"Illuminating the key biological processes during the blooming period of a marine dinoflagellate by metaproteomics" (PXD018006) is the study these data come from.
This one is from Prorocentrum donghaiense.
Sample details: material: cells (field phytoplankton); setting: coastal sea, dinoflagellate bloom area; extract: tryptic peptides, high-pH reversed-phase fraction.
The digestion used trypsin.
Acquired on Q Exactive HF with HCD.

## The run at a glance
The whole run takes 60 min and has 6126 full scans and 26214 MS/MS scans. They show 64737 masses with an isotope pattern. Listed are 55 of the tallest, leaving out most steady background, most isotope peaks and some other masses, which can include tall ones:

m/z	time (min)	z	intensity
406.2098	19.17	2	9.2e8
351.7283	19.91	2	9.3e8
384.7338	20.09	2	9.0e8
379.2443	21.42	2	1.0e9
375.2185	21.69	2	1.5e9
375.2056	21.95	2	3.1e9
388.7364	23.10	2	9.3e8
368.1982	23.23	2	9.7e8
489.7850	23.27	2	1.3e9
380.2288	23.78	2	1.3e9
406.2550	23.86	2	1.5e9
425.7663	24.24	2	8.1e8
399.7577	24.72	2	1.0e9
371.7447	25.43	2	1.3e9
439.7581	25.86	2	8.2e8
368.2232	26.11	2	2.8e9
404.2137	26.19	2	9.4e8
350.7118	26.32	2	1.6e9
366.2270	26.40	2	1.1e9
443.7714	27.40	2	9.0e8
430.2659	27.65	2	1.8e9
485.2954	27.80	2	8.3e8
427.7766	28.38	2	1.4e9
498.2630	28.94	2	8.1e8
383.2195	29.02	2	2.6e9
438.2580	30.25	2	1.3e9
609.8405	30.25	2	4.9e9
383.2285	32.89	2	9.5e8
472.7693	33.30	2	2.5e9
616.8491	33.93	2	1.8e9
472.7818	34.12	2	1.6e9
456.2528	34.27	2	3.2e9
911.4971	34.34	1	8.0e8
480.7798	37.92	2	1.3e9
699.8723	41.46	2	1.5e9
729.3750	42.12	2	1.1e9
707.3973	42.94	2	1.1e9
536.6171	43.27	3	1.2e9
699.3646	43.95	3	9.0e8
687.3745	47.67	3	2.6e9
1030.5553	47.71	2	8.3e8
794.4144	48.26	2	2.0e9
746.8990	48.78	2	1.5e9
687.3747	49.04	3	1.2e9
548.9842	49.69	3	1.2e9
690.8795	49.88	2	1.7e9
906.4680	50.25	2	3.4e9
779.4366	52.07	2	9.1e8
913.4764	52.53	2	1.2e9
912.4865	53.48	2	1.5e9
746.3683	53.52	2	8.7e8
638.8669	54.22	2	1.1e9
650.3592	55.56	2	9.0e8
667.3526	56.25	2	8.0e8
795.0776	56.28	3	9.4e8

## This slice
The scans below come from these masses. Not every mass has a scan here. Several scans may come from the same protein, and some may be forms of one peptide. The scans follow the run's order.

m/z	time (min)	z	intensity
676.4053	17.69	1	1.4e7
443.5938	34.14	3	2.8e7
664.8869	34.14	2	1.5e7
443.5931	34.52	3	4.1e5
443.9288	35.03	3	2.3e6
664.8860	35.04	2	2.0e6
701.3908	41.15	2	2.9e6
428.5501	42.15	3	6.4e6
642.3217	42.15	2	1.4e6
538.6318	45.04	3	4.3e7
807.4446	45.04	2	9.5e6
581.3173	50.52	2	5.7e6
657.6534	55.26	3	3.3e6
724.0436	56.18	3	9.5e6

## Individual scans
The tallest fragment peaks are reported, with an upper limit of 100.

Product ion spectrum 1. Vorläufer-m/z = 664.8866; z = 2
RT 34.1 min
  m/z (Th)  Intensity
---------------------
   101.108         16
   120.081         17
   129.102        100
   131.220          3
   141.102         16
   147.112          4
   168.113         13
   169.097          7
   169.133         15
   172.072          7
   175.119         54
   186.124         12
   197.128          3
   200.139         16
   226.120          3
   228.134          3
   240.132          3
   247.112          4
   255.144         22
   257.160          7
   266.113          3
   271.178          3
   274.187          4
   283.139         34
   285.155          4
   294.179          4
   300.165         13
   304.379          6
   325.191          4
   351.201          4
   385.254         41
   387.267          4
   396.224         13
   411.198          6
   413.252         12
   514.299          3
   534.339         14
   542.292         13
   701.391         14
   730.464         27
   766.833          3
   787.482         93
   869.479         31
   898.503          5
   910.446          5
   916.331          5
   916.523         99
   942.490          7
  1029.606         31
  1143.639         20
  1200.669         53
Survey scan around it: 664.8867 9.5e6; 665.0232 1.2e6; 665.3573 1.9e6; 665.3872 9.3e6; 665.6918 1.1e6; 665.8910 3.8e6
Call: KGNIEGPVFLVR, confident, 99%
Fragment matches: 175.119 y1+, 274.187 y2+, 387.267 y3+, 534.339 y4+, 730.464 y6+, 787.482 y7+, 916.523 y8+, 1029.606 y9+, 1143.639 y10+, 1200.669 y11+, 186.124 b2+, 300.165 b3+, 413.252 b4+, 542.292 b5+, 942.490 b9+, 257.160 y2-NH3+, 898.503 y8-H2O+, 168.113 b2-H2O+, 169.097 b2-NH3+, 283.139 b3-NH3+, 396.224 b4-NH3+, 101.108 a1+, 385.254 a4+, 514.299 a5+, 169.133 int(PV-CO), 172.072 int(GN), 197.128 int(PV), 200.139 int(NI-CO), 228.134 int(NI), 285.155 int(GNI), 120.081 imm. F

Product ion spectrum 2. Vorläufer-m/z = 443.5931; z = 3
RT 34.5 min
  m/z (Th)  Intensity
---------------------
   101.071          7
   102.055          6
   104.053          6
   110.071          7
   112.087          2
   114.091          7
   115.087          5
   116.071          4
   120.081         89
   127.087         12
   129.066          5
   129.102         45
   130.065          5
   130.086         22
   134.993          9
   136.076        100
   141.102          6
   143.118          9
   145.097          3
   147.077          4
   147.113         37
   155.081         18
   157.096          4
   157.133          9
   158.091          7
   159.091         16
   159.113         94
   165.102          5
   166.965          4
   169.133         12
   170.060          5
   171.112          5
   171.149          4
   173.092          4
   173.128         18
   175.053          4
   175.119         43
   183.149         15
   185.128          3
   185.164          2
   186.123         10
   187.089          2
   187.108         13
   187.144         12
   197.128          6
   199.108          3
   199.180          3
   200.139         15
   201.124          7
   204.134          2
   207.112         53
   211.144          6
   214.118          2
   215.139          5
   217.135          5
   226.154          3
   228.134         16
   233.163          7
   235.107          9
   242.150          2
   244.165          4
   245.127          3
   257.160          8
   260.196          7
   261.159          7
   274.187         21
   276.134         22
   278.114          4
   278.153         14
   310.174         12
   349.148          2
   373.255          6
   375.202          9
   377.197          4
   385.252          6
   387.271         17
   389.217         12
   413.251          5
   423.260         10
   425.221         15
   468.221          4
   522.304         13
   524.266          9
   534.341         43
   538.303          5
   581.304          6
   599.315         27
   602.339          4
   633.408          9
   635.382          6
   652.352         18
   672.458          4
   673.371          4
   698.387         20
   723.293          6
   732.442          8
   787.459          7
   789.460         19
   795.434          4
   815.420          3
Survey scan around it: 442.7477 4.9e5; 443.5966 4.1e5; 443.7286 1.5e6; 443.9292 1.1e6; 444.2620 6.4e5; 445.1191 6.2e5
The same neutral mass as scan 1, in a different charge state and at about the same time. The peaks in common include that scan's b2+, b4+, y1+, y2+, y3+ and y4+.
Call: KGNIEGPVFLVR, confident, 99%
Fragment matches: 175.119 y1+, 274.187 y2+, 387.271 y3+, 534.341 y4+, 633.408 y5+, 186.123 b2+, 413.251 b4+, 599.315 b6+, 795.434 b8+, 158.091 y1-NH3+, 257.160 y2-NH3+, 581.304 b6-H2O+, 389.217 b8-H2O++, 385.252 a4+, 102.055 imm. E, 112.087 imm. R-NH3, 120.081 imm. F

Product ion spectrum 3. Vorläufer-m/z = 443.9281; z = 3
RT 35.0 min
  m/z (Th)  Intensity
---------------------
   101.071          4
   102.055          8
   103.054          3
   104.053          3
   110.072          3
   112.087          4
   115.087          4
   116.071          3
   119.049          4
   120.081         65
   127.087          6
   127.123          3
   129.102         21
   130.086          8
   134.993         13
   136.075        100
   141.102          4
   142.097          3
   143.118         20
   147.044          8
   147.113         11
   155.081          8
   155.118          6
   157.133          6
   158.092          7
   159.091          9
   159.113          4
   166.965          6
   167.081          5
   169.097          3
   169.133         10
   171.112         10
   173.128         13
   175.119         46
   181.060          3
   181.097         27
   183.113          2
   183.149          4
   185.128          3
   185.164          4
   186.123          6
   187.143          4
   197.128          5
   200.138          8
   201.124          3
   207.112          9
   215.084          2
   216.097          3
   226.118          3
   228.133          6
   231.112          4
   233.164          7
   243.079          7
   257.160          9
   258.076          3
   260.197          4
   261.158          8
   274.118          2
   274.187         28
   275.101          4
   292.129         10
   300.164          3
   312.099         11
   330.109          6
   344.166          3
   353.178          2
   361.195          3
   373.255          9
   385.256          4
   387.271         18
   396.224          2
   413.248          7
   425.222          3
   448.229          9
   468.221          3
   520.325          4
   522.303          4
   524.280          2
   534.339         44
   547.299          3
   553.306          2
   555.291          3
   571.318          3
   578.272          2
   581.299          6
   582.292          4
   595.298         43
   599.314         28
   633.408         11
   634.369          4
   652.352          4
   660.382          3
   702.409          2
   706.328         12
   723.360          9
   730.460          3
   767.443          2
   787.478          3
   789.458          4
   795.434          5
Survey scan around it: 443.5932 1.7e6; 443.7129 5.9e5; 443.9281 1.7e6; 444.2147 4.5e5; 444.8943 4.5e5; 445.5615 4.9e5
Call: KGNIEGPVFLVR as its M+1 isotope, confident, 99%
Fragment matches: 175.119 y1+, 274.187 y2+, 387.271 y3+, 534.339 y4+, 633.408 y5+, 730.460 y6+, 787.478 y7+, 186.123 b2+, 300.164 b3+, 413.248 b4+, 599.314 b6+, 795.434 b8+, 158.092 y1-NH3+, 257.160 y2-NH3+, 169.097 b2-NH3+, 396.224 b4-NH3+, 524.280 b5-H2O+, 581.299 b6-H2O+, 582.292 b6-NH3+, 385.256 a4+, 571.318 a6+, 767.443 a8+, 102.055 imm. E, 112.087 imm. R-NH3, 120.081 imm. F

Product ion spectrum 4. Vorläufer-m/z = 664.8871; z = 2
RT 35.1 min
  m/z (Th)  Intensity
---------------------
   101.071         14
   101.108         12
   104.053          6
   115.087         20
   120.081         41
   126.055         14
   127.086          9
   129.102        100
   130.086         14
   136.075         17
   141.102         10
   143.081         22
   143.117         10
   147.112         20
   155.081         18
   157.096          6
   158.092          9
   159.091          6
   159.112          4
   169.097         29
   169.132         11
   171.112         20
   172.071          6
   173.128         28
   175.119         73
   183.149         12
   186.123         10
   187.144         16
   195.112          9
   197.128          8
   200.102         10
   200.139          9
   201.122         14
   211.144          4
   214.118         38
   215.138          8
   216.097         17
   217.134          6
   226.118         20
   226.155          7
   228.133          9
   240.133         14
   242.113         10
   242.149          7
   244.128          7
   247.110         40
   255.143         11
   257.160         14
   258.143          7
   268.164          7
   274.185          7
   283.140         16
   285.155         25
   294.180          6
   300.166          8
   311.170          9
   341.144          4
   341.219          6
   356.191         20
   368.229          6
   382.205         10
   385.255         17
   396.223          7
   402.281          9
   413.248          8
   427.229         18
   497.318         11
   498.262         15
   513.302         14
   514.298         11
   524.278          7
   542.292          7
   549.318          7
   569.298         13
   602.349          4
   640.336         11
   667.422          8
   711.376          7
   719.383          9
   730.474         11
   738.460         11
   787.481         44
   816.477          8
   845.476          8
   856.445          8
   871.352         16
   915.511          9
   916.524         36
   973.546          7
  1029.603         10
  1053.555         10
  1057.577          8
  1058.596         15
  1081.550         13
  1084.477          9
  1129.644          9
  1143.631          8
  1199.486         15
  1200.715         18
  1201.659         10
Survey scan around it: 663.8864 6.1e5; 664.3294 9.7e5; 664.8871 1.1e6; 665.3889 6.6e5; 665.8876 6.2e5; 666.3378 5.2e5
The same precursor as scan 1. Shared peaks include scan 1's b4+, b5+, y1+, y2+, y7+, y8+, y9+ and y10+.
Call: KGNIEGPVFLVR, confident, 99%
Fragment matches: 175.119 y1+, 274.185 y2+, 787.481 y7+, 916.524 y8+, 1029.603 y9+, 1143.631 y10+, 186.123 b2+, 300.166 b3+, 413.248 b4+, 542.292 b5+, 158.092 y1-NH3+, 257.160 y2-NH3+, 169.097 b2-NH3+, 283.140 b3-NH3+, 396.223 b4-NH3+, 524.278 b5-H2O+, 101.108 a1+, 385.255 a4+, 514.298 a5+, 285.155 int(GNI), 120.081 imm. F

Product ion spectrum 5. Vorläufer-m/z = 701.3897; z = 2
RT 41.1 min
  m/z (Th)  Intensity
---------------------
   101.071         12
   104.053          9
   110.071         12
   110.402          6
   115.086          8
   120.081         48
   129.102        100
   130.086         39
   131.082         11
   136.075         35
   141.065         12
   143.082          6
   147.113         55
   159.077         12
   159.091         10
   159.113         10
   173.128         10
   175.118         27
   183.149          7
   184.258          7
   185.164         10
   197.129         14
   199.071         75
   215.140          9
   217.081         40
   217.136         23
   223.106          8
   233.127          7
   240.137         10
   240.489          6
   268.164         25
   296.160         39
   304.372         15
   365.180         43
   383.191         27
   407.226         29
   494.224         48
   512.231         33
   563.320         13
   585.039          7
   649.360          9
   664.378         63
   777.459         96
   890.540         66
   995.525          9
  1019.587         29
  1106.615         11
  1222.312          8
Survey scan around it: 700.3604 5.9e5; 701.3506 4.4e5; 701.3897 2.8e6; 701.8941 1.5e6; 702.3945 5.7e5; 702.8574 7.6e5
Call: (pyro)-QLASEILTRPYK, confident, 99%
Fragment matches: 147.113 y1+, 407.226 y3+, 563.320 y4+, 664.378 y5+, 777.459 y6+, 890.540 y7+, 1019.587 y8+, 1106.615 y9+, 296.160 b3+, 383.191 b4+, 512.231 b5+, 129.102 y1-H2O+, 130.086 y1-NH3+, 365.180 b4-H2O+, 494.224 b5-H2O+, 197.129 a2+, 268.164 a3+, 131.082 int(AS-CO), 141.065 int(AS-H2O), 159.077 int(AS), 199.071 int(SE-H2O), 217.081 int(SE), 101.071 imm. Q, 136.075 imm. Y

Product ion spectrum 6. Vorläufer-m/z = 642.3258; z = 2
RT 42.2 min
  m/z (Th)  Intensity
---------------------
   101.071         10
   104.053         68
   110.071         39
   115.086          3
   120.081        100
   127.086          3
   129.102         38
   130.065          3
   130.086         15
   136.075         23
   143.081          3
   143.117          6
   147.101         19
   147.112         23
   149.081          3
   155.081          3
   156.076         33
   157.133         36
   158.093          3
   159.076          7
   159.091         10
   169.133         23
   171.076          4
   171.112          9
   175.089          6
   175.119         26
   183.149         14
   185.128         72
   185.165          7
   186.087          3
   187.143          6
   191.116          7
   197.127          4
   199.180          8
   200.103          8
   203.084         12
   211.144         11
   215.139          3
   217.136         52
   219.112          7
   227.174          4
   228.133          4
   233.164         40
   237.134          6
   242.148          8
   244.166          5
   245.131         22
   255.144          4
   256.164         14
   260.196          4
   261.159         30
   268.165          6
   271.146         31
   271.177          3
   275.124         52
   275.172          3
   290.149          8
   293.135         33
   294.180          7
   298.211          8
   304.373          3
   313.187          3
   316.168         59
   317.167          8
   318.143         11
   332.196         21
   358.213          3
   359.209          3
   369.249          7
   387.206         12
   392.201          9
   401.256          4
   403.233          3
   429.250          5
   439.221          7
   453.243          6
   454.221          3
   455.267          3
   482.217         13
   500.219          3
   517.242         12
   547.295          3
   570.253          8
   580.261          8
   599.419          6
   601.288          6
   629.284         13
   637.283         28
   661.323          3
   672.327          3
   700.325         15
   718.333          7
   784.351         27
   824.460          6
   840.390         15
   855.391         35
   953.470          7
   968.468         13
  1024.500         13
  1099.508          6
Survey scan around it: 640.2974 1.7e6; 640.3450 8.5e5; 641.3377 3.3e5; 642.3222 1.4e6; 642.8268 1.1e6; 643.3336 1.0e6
Call: LAMLAFGGMVHH, confident, 99%
Fragment matches: 156.076 y1+, 293.135 y2+, 392.201 y3+, 580.261 y5+, 637.283 y6+, 784.351 y7+, 855.391 y8+, 968.468 y9+, 1099.508 y10+, 185.128 b2+, 316.168 b3+, 429.250 b4+, 275.124 y2-H2O+, 157.133 a2+, 401.256 a4+, 332.196 int(LAF), 387.206 int(AMLA), 104.053 imm. M, 110.071 imm. H, 120.081 imm. F

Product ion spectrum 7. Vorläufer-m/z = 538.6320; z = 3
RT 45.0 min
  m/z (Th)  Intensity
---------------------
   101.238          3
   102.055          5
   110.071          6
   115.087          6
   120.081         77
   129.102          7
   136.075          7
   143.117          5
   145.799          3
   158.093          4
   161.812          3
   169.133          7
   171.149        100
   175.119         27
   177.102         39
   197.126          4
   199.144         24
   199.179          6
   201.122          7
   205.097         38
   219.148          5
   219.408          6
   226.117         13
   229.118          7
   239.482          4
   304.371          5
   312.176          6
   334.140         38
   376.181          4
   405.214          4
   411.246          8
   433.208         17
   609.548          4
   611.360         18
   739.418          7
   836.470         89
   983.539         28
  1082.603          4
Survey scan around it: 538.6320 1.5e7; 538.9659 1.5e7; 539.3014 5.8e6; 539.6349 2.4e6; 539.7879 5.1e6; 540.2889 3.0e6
Call: VVGFEVFPQSLVHR, confident, 99%
Fragment matches: 175.119 y1+, 312.176 y2+, 411.246 y3+, 611.360 y5+, 739.418 y6+, 836.470 y7+, 983.539 y8+, 1082.603 y9+, 199.144 b2+, 158.093 y1-NH3+, 171.149 a2+, 177.102 int(GF-CO), 201.122 int(SL), 205.097 int(GF), 226.117 int(PQ), 229.118 int(EV), 334.140 int(GFE), 433.208 int(VGFE), 102.055 imm. E, 110.071 imm. H, 120.081 imm. F

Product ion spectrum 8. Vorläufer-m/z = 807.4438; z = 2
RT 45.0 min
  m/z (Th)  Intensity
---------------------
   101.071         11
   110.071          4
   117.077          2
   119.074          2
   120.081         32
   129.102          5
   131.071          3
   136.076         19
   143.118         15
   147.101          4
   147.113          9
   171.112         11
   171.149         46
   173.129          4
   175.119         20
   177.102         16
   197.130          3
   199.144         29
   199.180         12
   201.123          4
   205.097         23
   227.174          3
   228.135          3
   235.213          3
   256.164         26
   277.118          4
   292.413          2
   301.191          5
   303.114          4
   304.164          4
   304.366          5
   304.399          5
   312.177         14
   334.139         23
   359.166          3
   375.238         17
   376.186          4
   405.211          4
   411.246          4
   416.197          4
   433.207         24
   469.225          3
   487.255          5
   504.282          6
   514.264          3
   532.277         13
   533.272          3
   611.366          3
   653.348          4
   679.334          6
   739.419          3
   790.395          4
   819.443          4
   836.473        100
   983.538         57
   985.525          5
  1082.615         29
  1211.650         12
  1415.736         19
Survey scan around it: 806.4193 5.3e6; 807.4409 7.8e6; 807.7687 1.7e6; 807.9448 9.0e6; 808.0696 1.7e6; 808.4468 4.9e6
Same neutral mass as scan 7, in a different charge state and at about the same time. Shared peaks include that scan's y1+, y2+, y3+, y5+, y6+, y7+, y8+ and y9+.
Call: VVGFEVFPQSLVHR, confident, 99%
Fragment matches: 175.119 y1+, 312.177 y2+, 411.246 y3+, 611.366 y5+, 739.419 y6+, 836.473 y7+, 983.538 y8+, 1082.615 y9+, 1211.650 y10+, 1415.736 y12+, 199.144 b2+, 256.164 b3+, 532.277 b5+, 819.443 y7-NH3+, 514.264 b5-H2O+, 171.149 a2+, 504.282 a5+, 173.129 int(SL-CO), 177.102 int(GF-CO), 201.123 int(SL), 205.097 int(GF), 277.118 int(FE), 304.164 int(VGF), 334.139 int(GFE), 376.186 int(FEV), 433.207 int(VGFE), 101.071 imm. Q, 110.071 imm. H, 120.081 imm. F

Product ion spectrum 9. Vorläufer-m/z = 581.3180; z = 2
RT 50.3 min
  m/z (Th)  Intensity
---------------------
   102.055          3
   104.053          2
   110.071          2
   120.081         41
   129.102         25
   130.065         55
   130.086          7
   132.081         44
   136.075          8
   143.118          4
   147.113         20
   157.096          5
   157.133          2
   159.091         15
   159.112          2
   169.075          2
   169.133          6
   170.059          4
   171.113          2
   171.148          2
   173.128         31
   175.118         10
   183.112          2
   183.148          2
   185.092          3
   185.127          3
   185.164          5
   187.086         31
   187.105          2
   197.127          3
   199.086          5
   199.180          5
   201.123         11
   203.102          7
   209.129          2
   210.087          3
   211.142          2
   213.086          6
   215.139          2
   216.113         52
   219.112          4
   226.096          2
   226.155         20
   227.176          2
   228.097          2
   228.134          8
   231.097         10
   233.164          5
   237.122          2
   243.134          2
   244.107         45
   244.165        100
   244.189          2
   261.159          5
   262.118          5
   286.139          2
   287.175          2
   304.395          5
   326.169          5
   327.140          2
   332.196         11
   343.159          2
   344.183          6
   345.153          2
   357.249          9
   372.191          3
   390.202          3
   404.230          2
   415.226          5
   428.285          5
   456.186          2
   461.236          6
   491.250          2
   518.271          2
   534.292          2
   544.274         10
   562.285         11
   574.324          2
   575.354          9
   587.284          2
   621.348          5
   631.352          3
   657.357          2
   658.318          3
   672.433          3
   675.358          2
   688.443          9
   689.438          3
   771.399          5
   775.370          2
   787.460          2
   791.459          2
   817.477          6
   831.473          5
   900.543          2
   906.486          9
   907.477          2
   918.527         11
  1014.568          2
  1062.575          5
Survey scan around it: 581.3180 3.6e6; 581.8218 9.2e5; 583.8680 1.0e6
Call: GWTELFAIPK, confident, 98%
Fragment matches: 147.113 y1+, 244.165 y2+, 357.249 y3+, 428.285 y4+, 575.354 y5+, 688.443 y6+, 817.477 y7+, 918.527 y8+, 244.107 b2+, 345.153 b3+, 587.284 b5+, 129.102 y1-H2O+, 130.086 y1-NH3+, 226.155 y2-H2O+, 226.096 b2-H2O+, 456.186 b4-H2O+, 216.113 a2+, 157.133 int(AI-CO), 183.148 int(IP-CO), 185.127 int(AI), 203.102 int(TE-CO), 211.142 int(IP), 213.086 int(TE-H2O), 215.139 int(EL-CO), 219.112 int(FA), 231.097 int(TE), 233.164 int(LF-CO), 243.134 int(EL), 261.159 int(LF), 326.169 int(TEL-H2O), 332.196 int(LFA), 344.183 int(TEL), 372.191 int(ELF-H2O), 390.202 int(ELF), 461.236 int(ELFA), 491.250 int(TELF), 102.055 imm. E, 120.081 imm. F, 159.091 imm. W

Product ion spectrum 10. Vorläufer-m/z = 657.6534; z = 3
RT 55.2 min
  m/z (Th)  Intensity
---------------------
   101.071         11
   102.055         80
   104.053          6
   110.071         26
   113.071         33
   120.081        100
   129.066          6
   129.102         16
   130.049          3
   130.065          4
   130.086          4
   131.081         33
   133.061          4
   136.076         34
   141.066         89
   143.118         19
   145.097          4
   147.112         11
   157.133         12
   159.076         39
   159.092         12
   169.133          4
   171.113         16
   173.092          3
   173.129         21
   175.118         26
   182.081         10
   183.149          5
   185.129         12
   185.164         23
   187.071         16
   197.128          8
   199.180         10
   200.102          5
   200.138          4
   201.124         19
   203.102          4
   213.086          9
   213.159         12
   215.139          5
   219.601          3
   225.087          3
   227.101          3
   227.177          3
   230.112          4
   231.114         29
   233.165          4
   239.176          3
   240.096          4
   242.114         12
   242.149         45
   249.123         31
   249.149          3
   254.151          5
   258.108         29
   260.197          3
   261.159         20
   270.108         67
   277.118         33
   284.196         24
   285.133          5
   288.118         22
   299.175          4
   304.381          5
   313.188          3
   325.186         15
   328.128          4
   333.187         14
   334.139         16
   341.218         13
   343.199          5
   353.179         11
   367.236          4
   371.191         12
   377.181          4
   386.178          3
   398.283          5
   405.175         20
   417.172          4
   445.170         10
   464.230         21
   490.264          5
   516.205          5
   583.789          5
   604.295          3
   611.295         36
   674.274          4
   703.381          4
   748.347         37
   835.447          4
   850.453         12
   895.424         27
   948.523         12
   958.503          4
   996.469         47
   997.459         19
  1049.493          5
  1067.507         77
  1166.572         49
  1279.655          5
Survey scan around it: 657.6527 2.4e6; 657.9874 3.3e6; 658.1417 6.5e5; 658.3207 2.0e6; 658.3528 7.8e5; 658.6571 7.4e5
Call: GTEFEGAIVATFHFMASR, confident, 99%
Fragment matches: 175.118 y1+, 333.187 y3+, 464.230 y4+, 611.295 y5+, 748.347 y6+, 895.424 y7+, 996.469 y8+, 1067.507 y9+, 1166.572 y10+, 583.789 y10++, 1279.655 y11+, 159.076 b2+, 288.118 b3+, 1049.493 y9-H2O+, 141.066 b2-H2O+, 270.108 b3-H2O+, 417.172 b4-H2O+, 674.274 b7-H2O+, 131.081 a2+, 101.071 int(GA-CO), 129.066 int(GA), 143.118 int(VA-CO), 145.097 int(AT-CO), 157.133 int(AI-CO), 171.113 int(VA), 173.092 int(AT), 185.129 int(AI), 185.164 int(IV-CO), 187.071 int(EG), 213.159 int(IV), 231.114 int(TF-H2O), 240.096 int(EGA-H2O), 242.149 int(GAI), 249.123 int(TF), 258.108 int(EGA), 277.118 int(EF), 284.196 int(AIV), 285.133 int(FH), 334.139 int(FEG), 341.218 int(GAIV), 371.191 int(EGAI), 405.175 int(FEGA), 102.055 imm. E, 104.053 imm. M, 110.071 imm. H, 120.081 imm. F

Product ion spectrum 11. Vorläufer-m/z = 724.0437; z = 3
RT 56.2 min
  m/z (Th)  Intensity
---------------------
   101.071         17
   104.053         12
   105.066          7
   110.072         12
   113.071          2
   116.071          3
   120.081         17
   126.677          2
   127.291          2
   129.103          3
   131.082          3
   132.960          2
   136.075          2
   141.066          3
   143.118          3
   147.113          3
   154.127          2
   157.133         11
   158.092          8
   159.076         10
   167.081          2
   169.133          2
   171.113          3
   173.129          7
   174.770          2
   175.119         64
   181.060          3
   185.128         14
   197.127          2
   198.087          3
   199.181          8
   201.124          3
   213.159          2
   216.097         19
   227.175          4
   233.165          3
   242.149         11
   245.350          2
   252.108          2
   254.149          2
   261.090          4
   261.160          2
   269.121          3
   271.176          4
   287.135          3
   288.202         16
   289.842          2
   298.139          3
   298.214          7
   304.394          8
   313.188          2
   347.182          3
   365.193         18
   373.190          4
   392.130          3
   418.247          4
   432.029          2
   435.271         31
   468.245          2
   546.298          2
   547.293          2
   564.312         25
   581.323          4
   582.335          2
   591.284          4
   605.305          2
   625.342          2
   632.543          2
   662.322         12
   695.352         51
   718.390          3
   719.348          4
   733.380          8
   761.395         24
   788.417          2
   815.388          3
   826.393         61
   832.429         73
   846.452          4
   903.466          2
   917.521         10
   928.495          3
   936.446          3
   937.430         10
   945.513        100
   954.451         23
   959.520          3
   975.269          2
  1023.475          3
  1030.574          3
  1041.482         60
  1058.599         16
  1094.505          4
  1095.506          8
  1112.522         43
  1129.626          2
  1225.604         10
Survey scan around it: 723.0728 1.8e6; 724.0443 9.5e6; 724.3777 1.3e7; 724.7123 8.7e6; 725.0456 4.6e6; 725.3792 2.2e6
Call: LNHPEAVALIASQMMEFIR, confident, 99%
Fragment matches: 175.119 y1+, 288.202 y2+, 435.271 y3+, 564.312 y4+, 695.352 y5+, 826.393 y6+, 954.451 y7+, 1041.482 y8+, 1112.522 y9+, 1225.604 y10+, 903.466 y16++, 365.193 b3+, 591.284 b5+, 662.322 b6+, 761.395 b7+, 832.429 b8+, 945.513 b9+, 1058.599 b10+, 1129.626 b11+, 158.092 y1-NH3+, 271.176 y2-NH3+, 418.247 y3-NH3+, 546.298 y4-H2O+, 936.446 y7-H2O+, 937.430 y7-NH3+, 1023.475 y8-H2O+, 1094.505 y9-H2O+, 347.182 b3-H2O+, 917.521 a9+, 131.082 int(AS-CO), 141.066 int(AS-H2O), 143.118 int(AV-CO), 157.133 int(AL-CO), 159.076 int(AS), 171.113 int(AV), 185.128 int(AL), 198.087 int(SQ-H2O), 199.181 int(LI-CO), 216.097 int(SQ), 227.175 int(LI), 233.165 int(FI-CO), 242.149 int(AVA), 252.108 int(NH), 261.090 int(ME), 261.160 int(FI), 269.121 int(ASQ-H2O), 287.135 int(ASQ), 298.139 int(PEA), 298.214 int(ALI), 392.130 int(MME), 468.245 int(PEAVA), 101.071 imm. Q, 104.053 imm. M, 110.072 imm. H, 120.081 imm. F

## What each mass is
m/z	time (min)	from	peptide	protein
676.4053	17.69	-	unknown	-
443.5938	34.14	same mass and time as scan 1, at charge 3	KGNIEGPVFLVR	Transmembrane 9 superfamily member (A0ABN9XLF5)
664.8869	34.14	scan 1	KGNIEGPVFLVR	Transmembrane 9 superfamily member (A0ABN9XLF5)
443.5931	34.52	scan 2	KGNIEGPVFLVR	Transmembrane 9 superfamily member (A0ABN9XLF5)
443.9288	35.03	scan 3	KGNIEGPVFLVR as its M+1 isotope	Transmembrane 9 superfamily member (A0ABN9XLF5)
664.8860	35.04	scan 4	KGNIEGPVFLVR	Transmembrane 9 superfamily member (A0ABN9XLF5)
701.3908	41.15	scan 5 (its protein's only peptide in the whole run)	(pyro)-QLASEILTRPYK	RNA helicase (A0ABN9XCB6) (rests on one peptide)
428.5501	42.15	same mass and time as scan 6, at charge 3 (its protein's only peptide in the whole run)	LAMLAFGGMVHH	Plastid light harvesting protein (A0ABN9WVS4) (rests on one peptide)
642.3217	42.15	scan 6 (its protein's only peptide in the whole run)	LAMLAFGGMVHH	Plastid light harvesting protein (A0ABN9WVS4) (rests on one peptide)
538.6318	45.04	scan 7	VVGFEVFPQSLVHR	Transmembrane 9 superfamily member (A0ABN9XLF5)
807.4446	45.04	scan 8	VVGFEVFPQSLVHR	Transmembrane 9 superfamily member (A0ABN9XLF5)
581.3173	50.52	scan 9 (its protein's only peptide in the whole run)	GWTELFAIPK	Phosphoribosyltransferase domain-containing protein (A0ABN9S8Q8) (rests on one peptide)
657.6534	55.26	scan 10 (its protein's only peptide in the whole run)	GTEFEGAIVATFHFMASR	Translocon Sec61/SecY plug domain-containing protein (A0ABN9V2Q3) (rests on one peptide)
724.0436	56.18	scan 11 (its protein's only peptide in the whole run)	LNHPEAVALIASQMMEFIR	urease (A0ABN9U8C4) (rests on one peptide)

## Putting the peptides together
- Scans 1, 2, 3, 4, 7 and 8: 2 peptides of Transmembrane 9 superfamily member (PCOR1329_LOCUS76586, A0ABN9XLF5, Prorocentrum cordatum). These scans cover residues 192-205 and 820-831 of its 885 residues.